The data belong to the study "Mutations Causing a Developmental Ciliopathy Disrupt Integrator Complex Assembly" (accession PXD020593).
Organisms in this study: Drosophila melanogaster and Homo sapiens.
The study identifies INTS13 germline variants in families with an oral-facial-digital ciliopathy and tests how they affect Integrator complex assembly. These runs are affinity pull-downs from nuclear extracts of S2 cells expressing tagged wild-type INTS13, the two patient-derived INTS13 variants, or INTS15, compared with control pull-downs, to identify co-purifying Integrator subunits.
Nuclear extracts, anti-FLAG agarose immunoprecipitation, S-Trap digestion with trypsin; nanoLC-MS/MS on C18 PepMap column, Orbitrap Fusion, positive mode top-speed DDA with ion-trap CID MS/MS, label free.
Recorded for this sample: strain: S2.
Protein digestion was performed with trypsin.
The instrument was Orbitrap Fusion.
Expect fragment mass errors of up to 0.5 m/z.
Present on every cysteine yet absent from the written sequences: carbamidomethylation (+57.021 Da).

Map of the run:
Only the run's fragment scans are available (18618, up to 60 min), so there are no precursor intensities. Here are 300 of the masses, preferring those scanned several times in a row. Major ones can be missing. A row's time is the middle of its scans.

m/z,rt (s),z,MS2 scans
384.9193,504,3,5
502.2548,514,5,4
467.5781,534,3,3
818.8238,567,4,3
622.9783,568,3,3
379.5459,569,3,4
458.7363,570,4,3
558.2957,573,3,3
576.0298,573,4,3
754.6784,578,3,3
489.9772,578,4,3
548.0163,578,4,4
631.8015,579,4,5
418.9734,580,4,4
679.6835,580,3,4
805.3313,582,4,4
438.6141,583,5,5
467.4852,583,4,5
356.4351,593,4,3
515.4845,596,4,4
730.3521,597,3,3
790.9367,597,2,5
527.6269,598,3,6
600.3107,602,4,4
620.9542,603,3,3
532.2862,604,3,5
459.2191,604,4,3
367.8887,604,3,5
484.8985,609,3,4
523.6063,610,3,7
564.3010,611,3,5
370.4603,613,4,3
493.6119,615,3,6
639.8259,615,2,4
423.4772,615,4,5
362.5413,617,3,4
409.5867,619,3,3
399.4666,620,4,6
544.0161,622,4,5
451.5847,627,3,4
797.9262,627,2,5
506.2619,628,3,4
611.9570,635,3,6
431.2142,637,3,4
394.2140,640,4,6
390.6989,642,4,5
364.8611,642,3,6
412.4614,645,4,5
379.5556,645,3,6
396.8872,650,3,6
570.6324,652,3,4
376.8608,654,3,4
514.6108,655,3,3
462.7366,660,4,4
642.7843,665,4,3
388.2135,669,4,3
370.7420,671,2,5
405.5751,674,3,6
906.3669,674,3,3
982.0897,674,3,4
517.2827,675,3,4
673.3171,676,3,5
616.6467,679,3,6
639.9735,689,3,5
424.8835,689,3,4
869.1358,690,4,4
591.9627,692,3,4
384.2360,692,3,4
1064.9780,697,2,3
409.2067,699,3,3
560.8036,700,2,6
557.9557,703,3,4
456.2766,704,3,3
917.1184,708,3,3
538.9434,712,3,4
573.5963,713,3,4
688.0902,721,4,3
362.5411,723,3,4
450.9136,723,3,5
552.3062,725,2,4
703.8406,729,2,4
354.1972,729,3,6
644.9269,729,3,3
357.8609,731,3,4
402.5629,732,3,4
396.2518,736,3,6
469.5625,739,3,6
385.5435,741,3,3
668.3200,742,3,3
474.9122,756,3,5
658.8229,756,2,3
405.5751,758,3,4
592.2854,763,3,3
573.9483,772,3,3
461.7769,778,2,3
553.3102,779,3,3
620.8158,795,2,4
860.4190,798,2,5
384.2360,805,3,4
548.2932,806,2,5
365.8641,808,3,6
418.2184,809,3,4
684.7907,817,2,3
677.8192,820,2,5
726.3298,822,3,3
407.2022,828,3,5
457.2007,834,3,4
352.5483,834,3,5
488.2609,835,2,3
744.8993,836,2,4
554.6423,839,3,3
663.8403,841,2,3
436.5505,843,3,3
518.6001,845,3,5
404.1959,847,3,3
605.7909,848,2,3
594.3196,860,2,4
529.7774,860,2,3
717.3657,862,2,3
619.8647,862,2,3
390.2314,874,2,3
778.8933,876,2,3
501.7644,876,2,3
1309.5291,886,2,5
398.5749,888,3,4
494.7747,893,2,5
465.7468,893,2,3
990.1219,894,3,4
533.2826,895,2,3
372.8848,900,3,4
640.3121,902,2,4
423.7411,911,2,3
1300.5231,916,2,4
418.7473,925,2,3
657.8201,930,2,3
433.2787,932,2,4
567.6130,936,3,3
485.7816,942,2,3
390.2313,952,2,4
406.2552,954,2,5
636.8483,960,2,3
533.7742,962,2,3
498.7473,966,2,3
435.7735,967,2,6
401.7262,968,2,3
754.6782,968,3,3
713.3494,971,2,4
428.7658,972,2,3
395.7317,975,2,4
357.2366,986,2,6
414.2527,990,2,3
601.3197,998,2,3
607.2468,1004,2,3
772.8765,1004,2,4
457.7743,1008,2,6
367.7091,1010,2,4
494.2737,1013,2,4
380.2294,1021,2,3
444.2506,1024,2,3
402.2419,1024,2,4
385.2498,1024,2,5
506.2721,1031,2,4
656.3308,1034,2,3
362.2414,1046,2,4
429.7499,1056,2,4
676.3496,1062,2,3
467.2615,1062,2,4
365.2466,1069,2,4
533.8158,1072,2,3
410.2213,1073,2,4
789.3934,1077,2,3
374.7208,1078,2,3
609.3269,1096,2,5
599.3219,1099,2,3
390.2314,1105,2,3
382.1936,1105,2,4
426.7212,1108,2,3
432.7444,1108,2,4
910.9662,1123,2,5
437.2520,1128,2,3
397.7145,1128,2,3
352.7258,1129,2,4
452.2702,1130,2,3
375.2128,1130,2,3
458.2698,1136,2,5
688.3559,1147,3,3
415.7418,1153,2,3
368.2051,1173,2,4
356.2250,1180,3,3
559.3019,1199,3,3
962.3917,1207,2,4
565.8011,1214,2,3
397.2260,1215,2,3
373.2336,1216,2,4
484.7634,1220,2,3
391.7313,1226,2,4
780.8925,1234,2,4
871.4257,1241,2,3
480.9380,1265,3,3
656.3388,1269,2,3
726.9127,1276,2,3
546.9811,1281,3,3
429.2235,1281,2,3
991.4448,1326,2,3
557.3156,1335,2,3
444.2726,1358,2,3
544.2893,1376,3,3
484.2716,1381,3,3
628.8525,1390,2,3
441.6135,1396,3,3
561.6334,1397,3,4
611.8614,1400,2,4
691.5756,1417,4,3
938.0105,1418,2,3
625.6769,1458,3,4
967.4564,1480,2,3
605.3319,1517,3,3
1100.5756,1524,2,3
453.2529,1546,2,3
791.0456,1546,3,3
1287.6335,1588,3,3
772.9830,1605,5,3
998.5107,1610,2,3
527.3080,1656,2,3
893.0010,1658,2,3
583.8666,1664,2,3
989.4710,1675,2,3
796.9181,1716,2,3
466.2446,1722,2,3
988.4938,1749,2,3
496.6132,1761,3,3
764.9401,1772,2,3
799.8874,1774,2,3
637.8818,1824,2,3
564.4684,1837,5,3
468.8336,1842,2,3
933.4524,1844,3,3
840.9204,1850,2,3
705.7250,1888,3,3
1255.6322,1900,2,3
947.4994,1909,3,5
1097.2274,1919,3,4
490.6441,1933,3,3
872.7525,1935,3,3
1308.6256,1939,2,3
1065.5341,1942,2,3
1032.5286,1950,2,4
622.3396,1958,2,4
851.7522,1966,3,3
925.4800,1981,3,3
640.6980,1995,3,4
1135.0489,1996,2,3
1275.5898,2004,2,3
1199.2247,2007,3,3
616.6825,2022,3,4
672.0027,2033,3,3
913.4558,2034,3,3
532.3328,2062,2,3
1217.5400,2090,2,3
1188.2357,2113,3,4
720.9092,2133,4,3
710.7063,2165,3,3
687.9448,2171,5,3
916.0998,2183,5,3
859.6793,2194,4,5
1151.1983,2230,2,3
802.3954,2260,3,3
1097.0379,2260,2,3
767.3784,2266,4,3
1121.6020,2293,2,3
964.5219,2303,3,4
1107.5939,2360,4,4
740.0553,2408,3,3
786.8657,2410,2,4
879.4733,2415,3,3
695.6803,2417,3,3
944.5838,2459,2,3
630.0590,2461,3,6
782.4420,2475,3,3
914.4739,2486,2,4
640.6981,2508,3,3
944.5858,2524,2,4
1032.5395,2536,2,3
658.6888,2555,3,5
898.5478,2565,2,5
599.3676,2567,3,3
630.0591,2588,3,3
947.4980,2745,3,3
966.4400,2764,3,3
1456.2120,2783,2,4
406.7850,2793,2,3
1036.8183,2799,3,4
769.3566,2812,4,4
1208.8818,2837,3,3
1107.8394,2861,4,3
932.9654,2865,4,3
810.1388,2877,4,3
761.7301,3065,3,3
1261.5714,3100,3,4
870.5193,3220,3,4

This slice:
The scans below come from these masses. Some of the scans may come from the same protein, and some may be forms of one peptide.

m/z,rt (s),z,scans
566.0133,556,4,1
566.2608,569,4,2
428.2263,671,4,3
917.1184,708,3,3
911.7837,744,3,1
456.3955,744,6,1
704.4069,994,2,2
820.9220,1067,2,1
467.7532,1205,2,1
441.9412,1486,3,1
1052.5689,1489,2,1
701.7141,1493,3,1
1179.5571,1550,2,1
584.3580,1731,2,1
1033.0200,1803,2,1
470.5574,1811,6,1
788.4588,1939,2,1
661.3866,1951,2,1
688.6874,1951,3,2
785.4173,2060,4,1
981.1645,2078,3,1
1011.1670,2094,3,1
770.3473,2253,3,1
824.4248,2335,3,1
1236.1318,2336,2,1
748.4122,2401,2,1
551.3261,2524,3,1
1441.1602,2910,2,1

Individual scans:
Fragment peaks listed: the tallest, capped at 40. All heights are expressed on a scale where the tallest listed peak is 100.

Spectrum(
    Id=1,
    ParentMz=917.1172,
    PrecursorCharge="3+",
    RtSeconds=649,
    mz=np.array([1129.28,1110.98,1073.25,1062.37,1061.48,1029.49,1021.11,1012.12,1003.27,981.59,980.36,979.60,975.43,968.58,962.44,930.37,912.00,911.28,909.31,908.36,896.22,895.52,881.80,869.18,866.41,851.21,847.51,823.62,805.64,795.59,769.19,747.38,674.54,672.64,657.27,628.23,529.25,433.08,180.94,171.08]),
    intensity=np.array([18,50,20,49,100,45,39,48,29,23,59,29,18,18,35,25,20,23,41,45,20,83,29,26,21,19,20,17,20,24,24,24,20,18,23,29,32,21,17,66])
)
Peaks accounted for: y13++ = 805.64, y14++ +K = 869.18, y16++ +EG = 962.44, y17++ +V = 1012.12, y18++ +V = 1061.48, y19++ +V = 1110.98, y22+++ +DNT = 851.21, b5+ = 529.25, b6+ +V = 628.23, b17++ = 968.58, b2-H2O+ = 180.94, a2+ = 171.08
Top candidate: VVDNTVVVEGKHEEREDGHGM[Oxidation]IQR
Estimated confidence: probable
From: Heat shock protein 27 (Hsp27, P02518)

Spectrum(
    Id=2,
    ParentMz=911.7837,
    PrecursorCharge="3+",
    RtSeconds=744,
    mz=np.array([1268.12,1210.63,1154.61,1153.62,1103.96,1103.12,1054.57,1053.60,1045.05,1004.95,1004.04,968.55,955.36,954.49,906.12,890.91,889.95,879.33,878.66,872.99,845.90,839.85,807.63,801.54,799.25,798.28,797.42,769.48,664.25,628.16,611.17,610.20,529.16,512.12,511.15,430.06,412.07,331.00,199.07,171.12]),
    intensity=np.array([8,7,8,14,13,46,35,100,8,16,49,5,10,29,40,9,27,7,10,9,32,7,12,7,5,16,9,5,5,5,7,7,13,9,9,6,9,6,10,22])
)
Compared with scan 1, this peptide measures about 16.00 Da lighter. Recurring here: scan 1's b5+, b6+ and b17++. Moved by the same mass, divided by the ion's charge: scan 1's y13++ to 797.42, y16++ to 954.49, y17++ to 1004.04, y18++ to 1053.60, y19++ to 1103.12.
Peaks accounted for: y7+ = 798.28, y11++ = 664.25, y13++ +HE = 797.42, y15++ +GK = 889.95, y16++ +E = 954.49, y17++ +V = 1004.04, y18++ +V = 1053.60, y19++ +V = 1103.12, y20++ +T = 1153.62, y20+++ = 769.48, y21++ +N = 1210.63, y21+++ = 807.63, y22++ +D = 1268.12, y22+++ = 845.90, y23+++ +V = 878.66, b2+ +VV = 199.07, b5+ +DNT = 529.16, b6+ +V = 628.16, b17++ = 968.55, b5-H2O+ = 511.15, b6-H2O+ = 610.20, b6-NH3+ = 611.17, a2+ = 171.12, precursor-H2O+++ = 906.12, y7+ 13C = 799.25
Top candidate: VVDNTVVVEGKHEEREDGHGMIQR
Estimated confidence: probable
From: Heat shock protein 27 (Hsp27, P02518)

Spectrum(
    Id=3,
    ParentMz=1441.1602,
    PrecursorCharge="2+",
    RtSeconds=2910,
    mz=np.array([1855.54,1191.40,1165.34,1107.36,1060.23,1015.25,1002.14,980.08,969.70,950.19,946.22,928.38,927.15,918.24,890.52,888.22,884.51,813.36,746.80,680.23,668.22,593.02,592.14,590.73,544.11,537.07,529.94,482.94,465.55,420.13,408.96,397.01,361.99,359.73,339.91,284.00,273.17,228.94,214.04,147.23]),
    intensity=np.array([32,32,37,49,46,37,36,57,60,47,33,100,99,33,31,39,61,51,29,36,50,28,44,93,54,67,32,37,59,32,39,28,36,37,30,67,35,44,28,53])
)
Peaks accounted for: no assignments
Top candidate: no peptide assigned

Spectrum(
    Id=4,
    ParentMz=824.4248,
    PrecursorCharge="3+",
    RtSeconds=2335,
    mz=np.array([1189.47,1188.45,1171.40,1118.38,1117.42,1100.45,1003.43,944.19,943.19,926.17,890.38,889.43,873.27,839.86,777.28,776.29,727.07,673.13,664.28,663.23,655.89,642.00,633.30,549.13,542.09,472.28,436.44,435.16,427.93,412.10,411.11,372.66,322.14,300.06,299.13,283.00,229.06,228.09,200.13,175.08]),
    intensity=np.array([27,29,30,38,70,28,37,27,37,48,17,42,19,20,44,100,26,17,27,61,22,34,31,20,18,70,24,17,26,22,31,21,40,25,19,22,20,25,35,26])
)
Peaks accounted for: y1+ +R = 175.08, y2+ +F = 322.14, y3+ +L = 435.16, y4+ +N = 549.13, y5+ +N = 663.23, y6+ +L = 776.29, y7+ +L = 889.43, y8+ +N = 1003.43, y9+ +N = 1117.42, y10+ +A = 1188.45, b4+ = 300.06, b5+ +Q = 427.93, b7+ +MN = 673.13, b8++ +A = 372.66, b10+ +QA = 943.19, b10++ = 472.28, b13++ +INL = 642.00, y9-NH3+ = 1100.45, y10-NH3+ = 1171.40, b4-NH3+ = 283.00, b5-NH3+ = 411.11, b6-NH3+ = 542.09, b8-NH3+ = 727.07, b10-NH3+ = 926.17, b13-H2O++ = 633.30, y5+ 13C = 664.28, y6+ 13C = 777.28, y7+ 13C = 890.38, b10+ 13C = 944.19, y9+ 13C = 1118.38, y10+ 13C = 1189.47
Top candidate: QGGGQMNAQAINLANNLLNNLFR
Estimated confidence: secure
From: Zinc finger protein on ecdysone puffs (Pep, P41073)

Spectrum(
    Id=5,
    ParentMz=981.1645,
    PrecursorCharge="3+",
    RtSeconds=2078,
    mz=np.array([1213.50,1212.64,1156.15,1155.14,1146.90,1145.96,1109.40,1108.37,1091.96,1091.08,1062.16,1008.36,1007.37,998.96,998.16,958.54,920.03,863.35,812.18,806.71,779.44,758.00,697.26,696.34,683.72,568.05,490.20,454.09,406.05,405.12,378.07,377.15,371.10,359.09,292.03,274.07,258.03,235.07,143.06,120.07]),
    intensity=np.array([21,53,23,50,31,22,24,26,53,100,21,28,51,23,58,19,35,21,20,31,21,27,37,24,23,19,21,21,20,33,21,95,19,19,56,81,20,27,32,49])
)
Peaks accounted for: y4+ = 568.05, y5+ +K = 696.34, y8+ +PVD = 1007.37, y9+ +T = 1108.37, y11++ +EE = 683.72, y13++ +VF = 806.71, y14++ +I = 863.35, y15++ +L = 920.03, y17++ +GV = 998.16, y19++ +GE = 1091.08, y20++ +Q = 1155.14, y21++ +D = 1212.64, b2+ +FS = 235.07, b3+ +G = 292.03, b4+ +I = 405.12, y20-H2O++ = 1145.96, b3-H2O+ = 274.07, b15-H2O++ = 779.44, a5+ = 490.20, F immonium = 120.07, y8+ 13C = 1008.36
Top candidate: FSGILDQGEGVLIVFEETPVDKTYER
Estimated confidence: secure
From: 26S proteasome non-ATPase regulatory subunit 11 (Rpn6, Q7KLV9)

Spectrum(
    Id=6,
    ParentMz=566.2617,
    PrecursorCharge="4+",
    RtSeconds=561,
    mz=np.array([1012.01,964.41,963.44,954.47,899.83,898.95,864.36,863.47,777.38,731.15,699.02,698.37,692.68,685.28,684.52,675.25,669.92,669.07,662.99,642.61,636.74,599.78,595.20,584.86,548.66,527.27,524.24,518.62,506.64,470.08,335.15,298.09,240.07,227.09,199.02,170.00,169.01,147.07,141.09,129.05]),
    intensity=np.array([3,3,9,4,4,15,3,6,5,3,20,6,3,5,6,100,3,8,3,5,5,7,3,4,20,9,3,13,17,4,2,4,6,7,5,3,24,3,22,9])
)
Peaks accounted for: y1+ +K = 147.07, y3+ +TS = 335.15, y5+ +ME = 595.20, y10++ = 527.27, y11++ +N[Deamidated] = 584.86, y15++ = 777.38, y15+++ = 518.62, y17++ +GD = 863.47, y18++ +A = 898.95, y18+++ = 599.78, y19++ +E = 963.44, y20++ +P = 1012.01, y20+++ = 675.25, y21+++ +A = 699.02, b2+ +AP = 169.01, b3+ +A = 240.07, y1-H2O+ = 129.05, y19-H2O++ = 954.47, a2+ = 141.09
Top candidate: APAPEAGDGKAEN[Deamidated]GSGEKMETSK
Estimated confidence: probable
From: Heat shock protein 27 (Hsp27, P02518)

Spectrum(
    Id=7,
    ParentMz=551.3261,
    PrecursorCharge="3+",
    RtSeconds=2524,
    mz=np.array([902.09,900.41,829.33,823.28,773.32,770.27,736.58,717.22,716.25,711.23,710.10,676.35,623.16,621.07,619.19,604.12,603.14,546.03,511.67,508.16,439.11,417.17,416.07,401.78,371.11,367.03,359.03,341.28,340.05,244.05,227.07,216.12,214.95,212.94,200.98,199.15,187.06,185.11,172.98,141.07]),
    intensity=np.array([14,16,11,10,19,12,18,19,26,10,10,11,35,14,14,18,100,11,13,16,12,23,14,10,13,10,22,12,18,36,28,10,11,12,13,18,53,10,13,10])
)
Peaks accounted for: y3+ +LER = 417.17, y4+ +E = 546.03, y5+ +G = 603.14, y6+ +L = 716.25, y7+ +I = 829.33, y8+ +A = 900.41, b2+ +LS = 200.98, b8+ = 823.28, a2+ = 172.98, y5+ 13C = 604.12
Top candidate: LSPELVLAILGELER
Estimated confidence: secure
From: Vacuolar protein-sorting-associated protein 25 (Vps25, Q7JXV9)

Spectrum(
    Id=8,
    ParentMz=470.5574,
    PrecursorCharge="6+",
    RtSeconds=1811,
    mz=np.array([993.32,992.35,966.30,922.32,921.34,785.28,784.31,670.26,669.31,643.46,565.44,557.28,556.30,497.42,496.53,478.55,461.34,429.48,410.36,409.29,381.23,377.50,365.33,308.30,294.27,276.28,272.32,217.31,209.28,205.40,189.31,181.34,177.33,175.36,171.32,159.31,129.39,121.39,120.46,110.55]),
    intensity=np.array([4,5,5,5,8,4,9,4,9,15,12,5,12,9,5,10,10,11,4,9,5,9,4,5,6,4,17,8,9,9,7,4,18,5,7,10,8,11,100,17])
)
Peaks accounted for: y1+ +R = 175.36, y2+ +P = 272.32, y3+ +H = 409.29, y3++ = 205.40, y4+ +F = 556.30, y5+ +L = 669.31, y6+ +D = 784.31, y7+ +H = 921.34, y7++ = 461.34, y8+ +A = 992.35, y9++ +H = 565.44, y11++ +GV = 643.46, y12+++ +F = 478.55, b2+ +TD = 217.31, F immonium = 120.46, W immonium = 159.31, y4+ 13C = 557.28, y5+ 13C = 670.26, y6+ 13C = 785.28, y7+ 13C = 922.32, y8+ 13C = 993.32
Top candidate: TDWGHLLEDDFGFGVHAHDLFHPR
Estimated confidence: secure
From: Heat shock protein 27 (Hsp27, P02518)

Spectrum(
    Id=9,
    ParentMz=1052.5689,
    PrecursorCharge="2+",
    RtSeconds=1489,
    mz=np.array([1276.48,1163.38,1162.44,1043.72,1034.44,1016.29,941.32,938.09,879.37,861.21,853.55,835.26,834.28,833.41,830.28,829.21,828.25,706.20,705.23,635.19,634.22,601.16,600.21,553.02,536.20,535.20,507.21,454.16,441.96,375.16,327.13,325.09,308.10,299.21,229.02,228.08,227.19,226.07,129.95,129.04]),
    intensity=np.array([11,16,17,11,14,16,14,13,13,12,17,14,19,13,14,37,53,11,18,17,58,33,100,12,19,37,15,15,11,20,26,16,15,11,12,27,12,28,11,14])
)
Peaks accounted for: y3+ +VEK = 375.16, y5+ +PQ = 600.21, y7+ +PM = 828.25, y8+ +L = 941.32, y15++ = 853.55, b2+ +VQ = 228.08, b3+ +V = 327.13, b5+ +AH = 535.20, b6+ +V = 634.22, b7+ +A = 705.23, b8+ +E = 834.28, b10+ +SI = 1034.44, b11+ +Q = 1162.44, y1-H2O+ = 129.04, a3+ = 299.21, a5+ = 507.21, y5+ 13C = 601.16, b6+ 13C = 635.19, y7+ 13C = 829.21, b11+ 13C = 1163.38
Top candidate: VQVAHVAESIQLPMPQVEK via the M+1 peak
Estimated confidence: secure
From: 26S proteasome non-ATPase regulatory subunit 11 (Rpn6, Q7KLV9)

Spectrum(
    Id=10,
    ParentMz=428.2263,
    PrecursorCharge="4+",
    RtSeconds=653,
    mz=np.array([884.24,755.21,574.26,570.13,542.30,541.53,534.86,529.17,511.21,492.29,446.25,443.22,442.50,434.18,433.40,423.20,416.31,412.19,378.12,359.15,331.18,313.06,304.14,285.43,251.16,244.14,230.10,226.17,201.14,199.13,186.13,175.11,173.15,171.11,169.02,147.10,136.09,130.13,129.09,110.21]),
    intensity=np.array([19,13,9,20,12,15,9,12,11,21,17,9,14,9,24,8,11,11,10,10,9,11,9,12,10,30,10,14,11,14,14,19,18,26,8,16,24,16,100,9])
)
Against scan 2, this peptide measures about 1023.45 Da lighter. Shared peaks include that scan's b2+ and b5+. Shifted by that mass, divided by the ion's charge: that scan's y15++ to 378.12 (y6++ here), y16++ to 442.50 (y7++ here), y17++ to 492.29 (y8++ here).
Peaks accounted for: y1+ +R = 175.11, y2+ +E = 304.14, y4+ +HE = 570.13, y6+ +GK = 755.21, y6++ = 378.12, y7+ +E = 884.24, y7++ = 442.50, y8++ +V = 492.29, b2+ +VV = 199.13, b5+ +DNT = 529.17, b5-H2O+ = 511.21, a2+ = 171.11, H immonium = 110.21
Top candidate: VVDNTVVVEGKHEER
Estimated confidence: secure
From: Heat shock protein 27 (Hsp27, P02518)

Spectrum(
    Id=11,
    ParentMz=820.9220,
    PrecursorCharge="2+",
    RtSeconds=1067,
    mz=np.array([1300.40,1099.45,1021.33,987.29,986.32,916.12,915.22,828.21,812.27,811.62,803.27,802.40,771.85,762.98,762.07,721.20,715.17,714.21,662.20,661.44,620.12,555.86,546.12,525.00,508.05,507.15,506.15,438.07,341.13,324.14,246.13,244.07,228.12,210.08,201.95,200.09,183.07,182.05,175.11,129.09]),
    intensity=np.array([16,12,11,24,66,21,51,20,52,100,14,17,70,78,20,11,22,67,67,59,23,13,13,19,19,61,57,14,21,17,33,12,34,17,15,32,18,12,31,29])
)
Peaks accounted for: y1+ +R = 175.11, y2+ +A = 246.13, y6+ = 546.12, y8+ +PA = 714.21, y9+ +N = 828.21, y10+ +S = 915.22, y11+ +A = 986.32, y12+ +L = 1099.45, y15+ +GGS = 1300.40, b2+ +QV = 228.12, b3+ +L = 341.13, b2-H2O+ = 210.08, b3-NH3+ = 324.14, b5-NH3+ = 438.07, b6-NH3+ = 525.00, a2+ = 200.09, precursor-H2O++ = 811.62, y8+ 13C = 715.17, y10+ 13C = 916.12, y11+ 13C = 987.29
Top candidate: QVLGGSLASNPAGGADAR
Estimated confidence: secure
From: Attacin-B (AttB, Q9V751)

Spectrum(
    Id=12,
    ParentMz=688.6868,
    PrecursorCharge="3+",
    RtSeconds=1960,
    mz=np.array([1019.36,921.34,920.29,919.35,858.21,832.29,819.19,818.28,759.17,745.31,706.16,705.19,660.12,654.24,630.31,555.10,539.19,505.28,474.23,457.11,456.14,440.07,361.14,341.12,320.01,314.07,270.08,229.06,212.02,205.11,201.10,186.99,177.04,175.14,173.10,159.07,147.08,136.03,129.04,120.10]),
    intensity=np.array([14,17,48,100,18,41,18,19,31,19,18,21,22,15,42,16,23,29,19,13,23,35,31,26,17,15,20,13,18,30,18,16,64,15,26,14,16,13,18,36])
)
Peaks accounted for: y1+ +K = 147.08, y3+ +TL = 361.14, y4+ +L = 474.23, y6+ +GV = 630.31, y7+ +D = 745.31, y8+ +S = 832.29, y9+ +S = 919.35, b2+ +GF = 205.11, b3+ +D = 320.01, b6+ +PNE = 660.12, b7+ +V = 759.17, b8+ +V = 858.21, y1-H2O+ = 129.04, y4-H2O+ = 456.14, b2-H2O+ = 186.99, a2+ = 177.04, F immonium = 120.10, y9+ 13C = 920.29
Top candidate: GFDPNEVVSTVSSDGVLTLK
Estimated confidence: secure
From: Heat shock protein 27 (Hsp27, P02518)

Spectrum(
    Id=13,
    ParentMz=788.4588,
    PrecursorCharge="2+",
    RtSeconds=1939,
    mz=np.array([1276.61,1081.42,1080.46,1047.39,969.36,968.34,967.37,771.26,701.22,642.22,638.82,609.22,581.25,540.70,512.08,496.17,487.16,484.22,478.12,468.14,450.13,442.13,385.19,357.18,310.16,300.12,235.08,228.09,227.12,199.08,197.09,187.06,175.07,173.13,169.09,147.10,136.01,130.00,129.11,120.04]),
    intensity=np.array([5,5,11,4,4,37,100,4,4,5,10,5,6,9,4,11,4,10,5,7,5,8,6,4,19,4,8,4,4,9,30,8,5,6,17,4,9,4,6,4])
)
Peaks accounted for: y1+ +R = 175.07, y4+ +PGL = 442.13, y6+ +SI = 642.22, y7+ +E = 771.26, y9+ +PV = 967.37, y9++ = 484.22, y10+ +I = 1080.46, y10++ = 540.70, y12+ +PV = 1276.61, y12++ = 638.82, b2+ +EG = 187.06, b3+ +L = 300.12, b5+ +PV = 496.17, b6+ +I = 609.22, b2-H2O+ = 169.09, b5-H2O+ = 478.12, a5+ = 468.14, a6+ = 581.25, y9+ 13C = 968.34, y10+ 13C = 1081.42
Top candidate: EGLPVIPVESIPGLR
Estimated confidence: secure
From: histone acetyltransferase (Gcn5, O76216)

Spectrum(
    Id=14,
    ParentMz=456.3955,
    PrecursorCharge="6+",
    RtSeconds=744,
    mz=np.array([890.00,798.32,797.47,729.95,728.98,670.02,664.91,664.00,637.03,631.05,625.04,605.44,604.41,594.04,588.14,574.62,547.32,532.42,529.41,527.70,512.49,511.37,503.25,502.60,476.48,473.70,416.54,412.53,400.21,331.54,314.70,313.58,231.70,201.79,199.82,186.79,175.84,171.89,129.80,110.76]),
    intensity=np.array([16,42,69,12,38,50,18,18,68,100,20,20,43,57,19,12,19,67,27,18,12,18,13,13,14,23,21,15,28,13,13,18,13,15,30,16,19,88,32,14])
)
Same neutral mass as scan 2, in a different charge state and at about the same time. Recurring here: scan 2's b5+, y13++ and y15++.
Peaks accounted for: y3+ +IQR = 416.54, y4+ +M = 547.32, y5+ +G = 604.41, y12++ = 728.98, y13++ +H = 797.47, y15++ +GK = 890.00, y15+++ = 594.04, y16+++ +E = 637.03, y17+++ +V = 670.02, b5+ = 529.41, b5-H2O+ = 511.37, y5+ 13C = 605.44
Top candidate: VVDNTVVVEGKHEEREDGHGMIQR
Estimated confidence: secure
From: Heat shock protein 27 (Hsp27, P02518)

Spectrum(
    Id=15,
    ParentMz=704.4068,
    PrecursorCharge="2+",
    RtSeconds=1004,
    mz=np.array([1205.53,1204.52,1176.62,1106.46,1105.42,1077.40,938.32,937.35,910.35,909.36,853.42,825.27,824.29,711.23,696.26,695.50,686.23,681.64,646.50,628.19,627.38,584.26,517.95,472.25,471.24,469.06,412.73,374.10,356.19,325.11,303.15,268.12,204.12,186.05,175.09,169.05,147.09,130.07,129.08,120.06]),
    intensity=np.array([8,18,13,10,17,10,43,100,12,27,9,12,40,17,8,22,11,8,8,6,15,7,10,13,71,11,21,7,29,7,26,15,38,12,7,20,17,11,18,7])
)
Peaks accounted for: y1+ +K = 147.09, y2+ +G = 204.12, y3+ +V = 303.15, y4+ +A = 374.10, y5+ +P = 471.24, y6+ +L = 584.26, b8+ = 711.23, b9+ +L = 824.29, b9++ = 412.73, b10+ +L = 937.35, b11++ +P = 517.95, b12+ +A = 1105.42, b13+ +V = 1204.52, y2-H2O+ = 186.05, a10+ = 909.36, a13+ = 1176.62, a1+ or y1-H2O+ = 129.08, y4-H2O+ or b8++ = 356.19, precursor-H2O++ = 695.50, y5+ 13C = 472.25, b9+ 13C = 825.27, b10+ 13C = 938.32, b12+ 13C = 1106.46, b13+ 13C = 1205.53
Top candidate: RASGGPNALLPAVGK
Estimated confidence: secure
From: Heat shock protein 27 (Hsp27, P02518)

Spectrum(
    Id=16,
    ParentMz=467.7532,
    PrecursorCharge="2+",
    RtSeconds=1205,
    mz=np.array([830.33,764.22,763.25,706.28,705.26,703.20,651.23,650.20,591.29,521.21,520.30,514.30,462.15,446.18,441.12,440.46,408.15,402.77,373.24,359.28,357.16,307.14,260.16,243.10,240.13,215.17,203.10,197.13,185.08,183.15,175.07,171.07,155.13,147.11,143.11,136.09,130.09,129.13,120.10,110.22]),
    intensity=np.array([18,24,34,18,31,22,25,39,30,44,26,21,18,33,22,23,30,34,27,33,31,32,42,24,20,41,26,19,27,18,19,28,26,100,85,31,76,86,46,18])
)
Peaks accounted for: no assignments
Top candidate: unassigned

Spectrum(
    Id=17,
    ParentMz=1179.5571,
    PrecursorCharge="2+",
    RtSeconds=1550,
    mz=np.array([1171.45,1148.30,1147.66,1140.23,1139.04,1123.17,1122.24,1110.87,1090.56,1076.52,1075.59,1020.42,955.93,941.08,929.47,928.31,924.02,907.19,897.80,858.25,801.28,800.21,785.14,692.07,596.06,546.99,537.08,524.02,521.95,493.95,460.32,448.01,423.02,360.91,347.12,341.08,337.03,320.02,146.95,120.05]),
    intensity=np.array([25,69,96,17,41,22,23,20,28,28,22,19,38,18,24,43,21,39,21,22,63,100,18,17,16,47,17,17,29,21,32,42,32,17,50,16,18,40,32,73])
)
Peaks accounted for: y1+ +K = 146.95, y3+ +TV = 347.12, y4+ +L = 460.32, y7+ +PNE = 800.21, y8+ +K = 928.31, y9+ +F = 1075.59, y16++ = 955.93, y19++ +GFQ = 1122.24, b3+ +DGF = 320.02, b4+ +Q = 448.01, b5+ +V = 546.99, F immonium = 120.05, y7+ 13C = 801.28, y8+ 13C = 929.47
Top candidate: DGFQVCM[Oxidation]DVSQFKPNELTVK
Estimated confidence: secure
From: Heat shock protein 27 (Hsp27, P02518)

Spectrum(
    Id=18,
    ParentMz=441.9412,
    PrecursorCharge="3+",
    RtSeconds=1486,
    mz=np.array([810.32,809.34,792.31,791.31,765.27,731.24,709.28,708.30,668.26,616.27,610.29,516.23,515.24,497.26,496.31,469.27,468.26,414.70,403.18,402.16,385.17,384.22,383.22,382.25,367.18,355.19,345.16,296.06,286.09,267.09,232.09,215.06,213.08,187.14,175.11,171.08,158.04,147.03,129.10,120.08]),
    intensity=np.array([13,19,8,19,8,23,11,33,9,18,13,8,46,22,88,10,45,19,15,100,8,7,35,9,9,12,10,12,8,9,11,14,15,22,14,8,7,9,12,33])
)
Peaks accounted for: y1+ +R = 175.11, y2+ +G = 232.09, y3+ +L = 345.16, y4+ +G = 402.16, y5+ +L = 515.24, y6+ +T = 616.27, y7+ +N[Deamidated] = 731.24, y8++ +P = 414.70, b3+ +RLL = 383.22, b4+ +L = 496.31, b6+ +PN[Deamidated] = 708.30, b7+ +T = 809.34, y1-NH3+ = 158.04, y2-NH3+ = 215.06, y4-NH3+ = 385.17, a1+ = 129.10, a4+ = 468.26, a3+ or b6++ = 355.19, y4+ 13C = 403.18, y5+ 13C = 516.23, b6+ 13C = 709.28, b7+ 13C = 810.32
Top candidate: RLLLPN[Deamidated]TLGLGR
Estimated confidence: secure
From: Heat shock protein 27 (Hsp27, P02518)

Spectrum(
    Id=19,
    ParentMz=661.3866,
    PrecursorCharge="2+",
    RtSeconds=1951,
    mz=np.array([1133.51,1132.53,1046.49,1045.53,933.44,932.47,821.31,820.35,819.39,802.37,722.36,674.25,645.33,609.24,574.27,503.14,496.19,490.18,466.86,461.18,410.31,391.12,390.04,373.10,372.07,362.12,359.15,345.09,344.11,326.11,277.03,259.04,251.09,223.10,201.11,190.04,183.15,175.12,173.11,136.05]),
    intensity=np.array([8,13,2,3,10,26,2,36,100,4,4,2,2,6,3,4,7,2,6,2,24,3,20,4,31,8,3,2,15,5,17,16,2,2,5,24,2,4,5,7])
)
Peaks accounted for: y1+ +R = 175.12, y3+ +LA = 359.15, y4+ +H = 496.19, y5+ +L = 609.24, y6+ +L = 722.36, y7+ +P = 819.39, y7++ = 410.31, y8+ +I = 932.47, y8++ = 466.86, y9+ +I = 1045.53, y10+ +S = 1132.53, b1+ +[Acetyl]-M[Oxidation] = 190.04, b2+ +S = 277.03, b3+ +I = 390.04, b4+ +I = 503.14, b10++ = 574.27, y7-NH3+ = 802.37, b2-H2O+ = 259.04, b3-H2O+ = 372.07, a3+ = 362.12, b3-H2O+ 13C = 373.10, b3+ 13C = 391.12, y7+ 13C = 820.35, y8+ 13C = 933.44, y9+ 13C = 1046.49, y10+ 13C = 1133.51
Top candidate: [Acetyl]-M[Oxidation]SIIPLLHLAR
Estimated confidence: secure
From: Heat shock protein 27 (Hsp27, P02518)

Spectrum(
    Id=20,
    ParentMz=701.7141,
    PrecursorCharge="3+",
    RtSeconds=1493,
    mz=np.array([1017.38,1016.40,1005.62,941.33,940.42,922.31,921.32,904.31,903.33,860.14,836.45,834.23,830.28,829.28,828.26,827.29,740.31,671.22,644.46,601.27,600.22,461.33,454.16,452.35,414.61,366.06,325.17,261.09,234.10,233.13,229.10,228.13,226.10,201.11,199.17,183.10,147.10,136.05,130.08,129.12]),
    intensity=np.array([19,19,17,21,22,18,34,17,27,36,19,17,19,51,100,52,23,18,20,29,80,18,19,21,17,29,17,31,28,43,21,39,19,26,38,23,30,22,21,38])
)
Peaks accounted for: y1+ +K = 147.10, y5+ = 600.22, y6++ +M = 366.06, y7+ +P = 828.26, y7++ = 414.61, b2+ +VQ = 228.13, b8+ = 834.23, b9+ +S = 921.32, b9++ = 461.33, y1-H2O+ = 129.12, b9-H2O+ = 903.33, b9-H2O++ = 452.35, b10-H2O+ = 1016.40, y5+ 13C = 601.27, y7+ 13C = 829.28, b9-H2O+ 13C = 904.31, b9+ 13C = 922.31
Top candidate: VQVAHVAESIQLPMPQVEK
Estimated confidence: probable
From: 26S proteasome non-ATPase regulatory subunit 11 (Rpn6, Q7KLV9)

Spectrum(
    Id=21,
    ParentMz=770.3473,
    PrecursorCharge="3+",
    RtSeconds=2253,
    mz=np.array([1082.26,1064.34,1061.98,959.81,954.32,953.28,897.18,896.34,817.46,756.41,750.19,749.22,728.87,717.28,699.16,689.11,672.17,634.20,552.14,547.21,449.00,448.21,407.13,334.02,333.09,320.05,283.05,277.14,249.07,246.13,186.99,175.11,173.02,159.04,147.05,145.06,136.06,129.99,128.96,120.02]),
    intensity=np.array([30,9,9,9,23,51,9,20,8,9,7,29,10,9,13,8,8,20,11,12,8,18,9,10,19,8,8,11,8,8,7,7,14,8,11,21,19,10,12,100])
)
Peaks accounted for: y1+ +K = 147.05, y2+ +V = 246.13, y3+ +S = 333.09, y4+ +D = 448.21, y5+ +V = 547.21, y6+ +S = 634.20, y7+ +D = 749.22, y8+ +F = 896.34, y9+ +G = 953.28, b2+ +TA = 173.02, b3+ +F = 320.05, b4+ +S = 407.13, b6+ +YF = 717.28, y1-H2O+ = 128.96, b5-H2O+ = 552.14, a2+ = 145.06, b19++ or y10+ = 1082.26, F immonium = 120.02, Y immonium = 136.06, y7+ 13C = 750.19, y8+ 13C = 897.18, y9+ 13C = 954.32
Top candidate: TAFSYFYEAFEGFDSVDSVK
Estimated confidence: secure
From: 26S proteasome non-ATPase regulatory subunit 11 (Rpn6, Q7KLV9)

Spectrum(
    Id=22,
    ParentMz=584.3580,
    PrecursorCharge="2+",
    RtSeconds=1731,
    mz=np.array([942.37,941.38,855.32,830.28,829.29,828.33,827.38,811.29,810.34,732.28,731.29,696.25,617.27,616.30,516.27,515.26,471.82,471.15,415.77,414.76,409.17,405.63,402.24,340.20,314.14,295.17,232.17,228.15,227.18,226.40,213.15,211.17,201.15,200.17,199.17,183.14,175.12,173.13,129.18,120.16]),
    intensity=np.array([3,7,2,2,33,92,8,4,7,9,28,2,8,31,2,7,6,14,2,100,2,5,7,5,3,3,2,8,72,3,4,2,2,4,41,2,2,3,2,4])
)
Compared with scan 18, this peptide measures about 156.10 Da lighter. Recurring here: that scan's y1+, y2+, y4+, y5+, y6+, y7+ and y8++. Moved by the same mass: scan 18's b3+ to 227.18 (b2+ here), b4+ to 340.20 (b3+ here).
Peaks accounted for: y1+ +R = 175.12, y2+ +G = 232.17, y4+ +GL = 402.24, y5+ +L = 515.26, y6+ +T = 616.30, y7+ +N[Deamidated] = 731.29, y8+ +P = 828.33, y8++ = 414.76, y9+ +L = 941.38, y9++ = 471.15, b2+ +LL = 227.18, b3+ +L = 340.20, y8-H2O+ = 810.34, a2+ = 199.17, y5+ 13C = 516.27, y6+ 13C = 617.27, y7+ 13C = 732.28, y8+ 13C = 829.29, y9+ 13C = 942.37
Top candidate: LLLPN[Deamidated]TLGLGR
Estimated confidence: secure
From: Heat shock protein 27 (Hsp27, P02518)

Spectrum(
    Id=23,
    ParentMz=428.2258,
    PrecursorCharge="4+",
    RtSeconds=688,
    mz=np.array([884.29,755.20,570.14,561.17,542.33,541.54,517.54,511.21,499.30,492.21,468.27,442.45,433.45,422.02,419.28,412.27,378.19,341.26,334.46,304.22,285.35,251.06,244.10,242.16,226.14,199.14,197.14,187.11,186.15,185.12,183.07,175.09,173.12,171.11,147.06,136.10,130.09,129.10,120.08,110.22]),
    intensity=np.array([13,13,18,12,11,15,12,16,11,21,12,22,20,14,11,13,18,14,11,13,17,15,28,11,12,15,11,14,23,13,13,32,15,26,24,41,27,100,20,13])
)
The same precursor as scan 10. The peaks in common include scan 10's b2+, y1+, y2+, y4+, y6+, y6++, y7+ and y8++.
Peaks accounted for: y1+ +R = 175.09, y2+ +E = 304.22, y4+ +HE = 570.14, y6+ +GK = 755.20, y6++ = 378.19, y7+ +E = 884.29, y8++ +V = 492.21, b2+ +VV = 199.14, b5-H2O+ = 511.21, a2+ = 171.11, H immonium = 110.22
Top candidate: VVDNTVVVEGKHEER
Estimated confidence: secure
From: Heat shock protein 27 (Hsp27, P02518)

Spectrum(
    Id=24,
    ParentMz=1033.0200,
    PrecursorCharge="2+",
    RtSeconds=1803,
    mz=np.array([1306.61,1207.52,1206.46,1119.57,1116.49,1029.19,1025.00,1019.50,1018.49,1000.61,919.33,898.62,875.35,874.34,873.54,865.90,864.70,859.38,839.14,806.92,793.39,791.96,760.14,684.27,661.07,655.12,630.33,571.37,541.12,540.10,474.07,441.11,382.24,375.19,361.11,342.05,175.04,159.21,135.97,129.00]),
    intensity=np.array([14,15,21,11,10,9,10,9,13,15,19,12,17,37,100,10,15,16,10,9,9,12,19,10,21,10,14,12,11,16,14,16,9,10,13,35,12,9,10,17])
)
Relative to scan 12, this peptide measures about 0.99 Da heavier. Recurring here: scan 12's y3+, y4+, y6+ and y9+.
Peaks accounted for: y3+ +TLK = 361.11, y4+ +L = 474.07, y6+ +GV = 630.33, y9+ +SSD = 919.33, y10+ +V = 1018.49, y11+ +T = 1119.57, y12+ +S = 1206.46, y17++ = 873.54, b6+ = 661.07, b7+ +V = 760.14, y1-H2O+ = 129.00, y10+ 13C = 1019.50, y12+ 13C = 1207.52
Top candidate: GFDPN[Deamidated]EVVSTVSSDGVLTLK
Estimated confidence: probable
From: Heat shock protein 27 (Hsp27, P02518)

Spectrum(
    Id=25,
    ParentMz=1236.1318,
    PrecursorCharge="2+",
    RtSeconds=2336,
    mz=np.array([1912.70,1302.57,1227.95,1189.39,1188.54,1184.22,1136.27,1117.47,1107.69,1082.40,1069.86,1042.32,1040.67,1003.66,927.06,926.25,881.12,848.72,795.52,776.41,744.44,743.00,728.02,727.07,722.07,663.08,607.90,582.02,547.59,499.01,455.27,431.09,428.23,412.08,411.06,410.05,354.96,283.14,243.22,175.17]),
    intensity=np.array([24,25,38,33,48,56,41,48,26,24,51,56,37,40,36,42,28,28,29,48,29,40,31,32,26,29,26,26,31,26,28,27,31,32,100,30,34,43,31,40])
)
Same neutral mass as scan 4, at another charge and at about the same time. Shared peaks include scan 4's b5+, y1+, y5+, y6+, y8+, y9+ and y10+.
Peaks accounted for: y1+ +R = 175.17, y5+ = 663.08, y6+ +L = 776.41, y8+ +NL = 1003.66, y9+ +N = 1117.47, y10+ +A = 1188.54, b3+ +QGG = 243.22, b5+ +GQ = 428.23, b8+ +MNA = 744.44, b4-NH3+ = 283.14, b5-NH3+ = 411.06, b5-NH3+ 13C = 412.08, y10+ 13C = 1189.39
Top candidate: QGGGQMNAQAINLANNLLNNLFR
Estimated confidence: probable
From: Zinc finger protein on ecdysone puffs (Pep, P41073)

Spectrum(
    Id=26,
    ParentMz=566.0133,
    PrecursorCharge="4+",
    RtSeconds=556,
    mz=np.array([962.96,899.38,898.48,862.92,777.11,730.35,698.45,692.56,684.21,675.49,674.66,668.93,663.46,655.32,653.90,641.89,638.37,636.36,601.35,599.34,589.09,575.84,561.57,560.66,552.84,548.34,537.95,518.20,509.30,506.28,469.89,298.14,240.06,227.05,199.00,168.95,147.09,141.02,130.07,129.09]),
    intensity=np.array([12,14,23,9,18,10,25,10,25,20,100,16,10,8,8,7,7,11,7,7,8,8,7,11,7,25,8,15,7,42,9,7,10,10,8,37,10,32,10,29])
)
Against scan 6, the neutral mass is about 0.99 Da lighter. The peaks in common include scan 6's b2+, b3+, y1+, y15++, y18++, y18+++ and y19++.
Peaks accounted for: y1+ +K = 147.09, y5++ = 298.14, y13++ = 684.21, y15++ +GK = 777.11, y17++ +GD = 862.92, y18++ +A = 898.48, y18+++ = 599.34, y19++ +E = 962.96, y20+++ +P = 674.66, y21+++ +A = 698.45, b2+ +AP = 168.95, b3+ +A = 240.06, y1-H2O+ = 129.09, a2+ = 141.02, a6+ = 509.30, y15+++ or y10-H2O++ = 518.20
Top candidate: APAPEAGDGKAENGSGEKMETSK
Estimated confidence: secure
From: Heat shock protein 27 (Hsp27, P02518)

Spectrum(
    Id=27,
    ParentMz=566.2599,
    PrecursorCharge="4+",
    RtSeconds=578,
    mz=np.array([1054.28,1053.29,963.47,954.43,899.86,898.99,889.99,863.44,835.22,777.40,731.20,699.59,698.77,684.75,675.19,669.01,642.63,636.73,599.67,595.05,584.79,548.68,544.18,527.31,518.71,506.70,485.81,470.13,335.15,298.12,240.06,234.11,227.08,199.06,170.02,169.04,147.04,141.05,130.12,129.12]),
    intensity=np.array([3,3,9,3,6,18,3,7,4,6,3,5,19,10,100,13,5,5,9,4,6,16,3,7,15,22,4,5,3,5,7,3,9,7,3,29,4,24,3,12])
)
Same precursor as scan 6 and at about the same time. Recurring here: scan 6's y15++, y15+++, y17++, y18++, y18+++, y19++, y20+++ and y21+++.
Peaks accounted for: y1+ +K = 147.04, y2+ +S = 234.11, y3+ +T = 335.15, y10++ = 527.31, y11++ +N[Deamidated] = 584.79, y13++ +AE = 684.75, y15++ +GK = 777.40, y15+++ = 518.71, y17++ +GD = 863.44, y18++ +A = 898.99, y18+++ = 599.67, y19++ +E = 963.47, y20+++ +P = 675.19, y21+++ +A = 698.77, y22+++ +P = 731.20, b2+ +AP = 169.04, b3+ +A = 240.06, y1-H2O+ = 129.12, y18-H2O++ = 889.99, y19-H2O++ = 954.43, a2+ = 141.05
Top candidate: APAPEAGDGKAEN[Deamidated]GSGEKMETSK
Estimated confidence: probable
From: Heat shock protein 27 (Hsp27, P02518)

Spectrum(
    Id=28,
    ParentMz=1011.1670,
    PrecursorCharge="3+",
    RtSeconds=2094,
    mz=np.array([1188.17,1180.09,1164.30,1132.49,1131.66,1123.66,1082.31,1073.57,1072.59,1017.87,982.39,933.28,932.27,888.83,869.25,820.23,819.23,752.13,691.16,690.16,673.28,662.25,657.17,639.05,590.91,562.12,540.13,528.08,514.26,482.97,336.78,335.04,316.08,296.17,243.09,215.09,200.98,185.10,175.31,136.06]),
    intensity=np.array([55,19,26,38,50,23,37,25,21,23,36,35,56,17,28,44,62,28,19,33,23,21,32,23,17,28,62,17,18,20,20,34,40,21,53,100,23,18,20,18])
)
Peaks accounted for: y2+ +CR = 335.04, y4+ +NL = 562.12, y5+ +Q = 690.16, y6+ +E = 819.23, y7+ +L = 932.27, y9+ +TM = 1164.30, y16++ = 982.39, y17++ +A = 1017.87, y18++ +Q = 1082.31, y19++ +V = 1131.66, y20++ +I = 1188.17, b2+ +EL = 243.09, b6+ = 657.17, b8+ +IV = 869.25, b5-H2O+ = 540.13, a2+ = 215.09, Y immonium = 136.06, y5+ 13C = 691.16, y7+ 13C = 933.28
Top candidate: ELAEDVIVQAHLGTLYDTMLEQNLCR
Estimated confidence: secure
From: 26S proteasome non-ATPase regulatory subunit 11 (Rpn6, Q7KLV9)

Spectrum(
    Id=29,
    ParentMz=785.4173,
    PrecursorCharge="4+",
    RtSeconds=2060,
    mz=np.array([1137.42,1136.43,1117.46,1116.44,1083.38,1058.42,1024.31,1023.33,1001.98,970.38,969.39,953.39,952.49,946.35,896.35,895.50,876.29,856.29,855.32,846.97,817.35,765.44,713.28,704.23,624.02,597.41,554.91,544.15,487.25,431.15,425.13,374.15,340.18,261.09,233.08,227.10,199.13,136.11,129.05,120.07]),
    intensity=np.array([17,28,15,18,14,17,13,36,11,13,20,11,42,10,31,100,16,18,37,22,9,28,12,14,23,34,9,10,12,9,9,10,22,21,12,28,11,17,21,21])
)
Peaks accounted for: y2+ +NK = 261.09, y3+ +L = 374.15, y7+ = 704.23, y8+ +I = 817.35, y9+ +E = 946.35, y10+ +H = 1083.38, y14++ = 765.44, y15++ +Y = 846.97, y16++ +P = 895.50, y16+++ = 597.41, y17++ +N = 952.49, y18++ +V = 1001.98, y19++ +L = 1058.42, b6+ = 713.28, b7+ +Y = 876.29, b8+ +F = 1023.33, b9+ +L = 1136.43, y1-H2O+ = 129.05, F immonium = 120.07, b8+ 13C = 1024.31, b9+ 13C = 1137.42
Top candidate: LKVDQEYFLVNPYGLLYHEITASALNK
Estimated confidence: secure
From: Protein hu-li tai shao (hts, Q02645)

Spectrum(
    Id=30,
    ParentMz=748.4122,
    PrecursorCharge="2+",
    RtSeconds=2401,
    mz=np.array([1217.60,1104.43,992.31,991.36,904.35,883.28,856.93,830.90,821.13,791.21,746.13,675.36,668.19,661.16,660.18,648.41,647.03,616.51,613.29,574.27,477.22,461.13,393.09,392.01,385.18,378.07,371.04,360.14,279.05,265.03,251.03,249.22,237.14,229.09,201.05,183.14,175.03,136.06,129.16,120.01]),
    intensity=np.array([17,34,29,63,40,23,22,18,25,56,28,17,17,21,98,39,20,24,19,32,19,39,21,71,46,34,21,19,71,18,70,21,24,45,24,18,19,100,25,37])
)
Peaks accounted for: y1+ +R = 175.03, y5+ = 660.18, y6+ +M = 791.21, y7+ +L = 904.35, y8+ +S = 991.36, y9+ +L = 1104.43, y10+ +L = 1217.60, b2+ +MF = 279.05, b3+ +L = 392.01, a2+ = 251.03, a4+ = 477.22, F immonium = 120.01, b3+ 13C = 393.09, y5+ 13C = 661.16, y8+ 13C = 992.31
Top candidate: MFLLSLMPFLQR
Estimated confidence: secure
From: Corepressor of pangolin, isoform A (Coop, Q7JUZ9)

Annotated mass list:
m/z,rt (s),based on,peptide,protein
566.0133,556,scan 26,APAPEAGDGKAENGSGEKMETSK,Hsp27
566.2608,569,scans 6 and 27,APAPEAGDGKAEN[Deamidated]GSGEKMETSK,Hsp27
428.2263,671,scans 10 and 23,VVDNTVVVEGKHEER,Hsp27
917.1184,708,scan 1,VVDNTVVVEGKHEEREDGHGM[Oxidation]IQR,Hsp27
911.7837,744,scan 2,VVDNTVVVEGKHEEREDGHGMIQR,Hsp27
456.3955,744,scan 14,VVDNTVVVEGKHEEREDGHGMIQR,Hsp27
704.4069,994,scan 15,RASGGPNALLPAVGK,Hsp27
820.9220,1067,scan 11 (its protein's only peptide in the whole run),QVLGGSLASNPAGGADAR,AttB (rests on one peptide)
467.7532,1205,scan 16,not assigned,-
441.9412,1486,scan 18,RLLLPN[Deamidated]TLGLGR,Hsp27
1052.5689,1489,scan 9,VQVAHVAESIQLPMPQVEK via the M+1 peak,Rpn6
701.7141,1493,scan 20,VQVAHVAESIQLPMPQVEK,Rpn6
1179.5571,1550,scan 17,DGFQVCM[Oxidation]DVSQFKPNELTVK,Hsp27
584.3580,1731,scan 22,LLLPN[Deamidated]TLGLGR,Hsp27
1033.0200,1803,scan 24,GFDPN[Deamidated]EVVSTVSSDGVLTLK,Hsp27
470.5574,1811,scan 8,TDWGHLLEDDFGFGVHAHDLFHPR,Hsp27
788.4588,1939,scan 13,EGLPVIPVESIPGLR,Gcn5
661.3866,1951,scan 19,[Acetyl]-M[Oxidation]SIIPLLHLAR,Hsp27
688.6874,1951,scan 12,GFDPNEVVSTVSSDGVLTLK,Hsp27
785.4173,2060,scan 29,LKVDQEYFLVNPYGLLYHEITASALNK,hts
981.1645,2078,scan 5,FSGILDQGEGVLIVFEETPVDKTYER,Rpn6
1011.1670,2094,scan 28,ELAEDVIVQAHLGTLYDTMLEQNLCR,Rpn6
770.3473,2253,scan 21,TAFSYFYEAFEGFDSVDSVK,Rpn6
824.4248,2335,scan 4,QGGGQMNAQAINLANNLLNNLFR,Pep
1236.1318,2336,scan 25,QGGGQMNAQAINLANNLLNNLFR,Pep
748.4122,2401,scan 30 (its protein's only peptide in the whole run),MFLLSLMPFLQR,Coop (rests on one peptide)
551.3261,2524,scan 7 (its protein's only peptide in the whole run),LSPELVLAILGELER,Vps25 (rests on one peptide)
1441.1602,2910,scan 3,not assigned,-

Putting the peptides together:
- Scans 1, 2, 6, 8, 10, 12, 14, 15, 17, 18, 19, 22, 23, 24, 26 and 27: 10 peptides of Heat shock protein 27 (Hsp27, P02518). These scans cover residues 1-11, 19-54, 73-131, 142-161 and 191-213 of its 213 residues.
- Scans 5, 9, 20, 21 and 28: 4 peptides of 26S proteasome non-ATPase regulatory subunit 11 (Rpn6, Q7KLV9). These scans cover residues 227-246, 312-337, 345-363 and 374-399 of its 422 residues.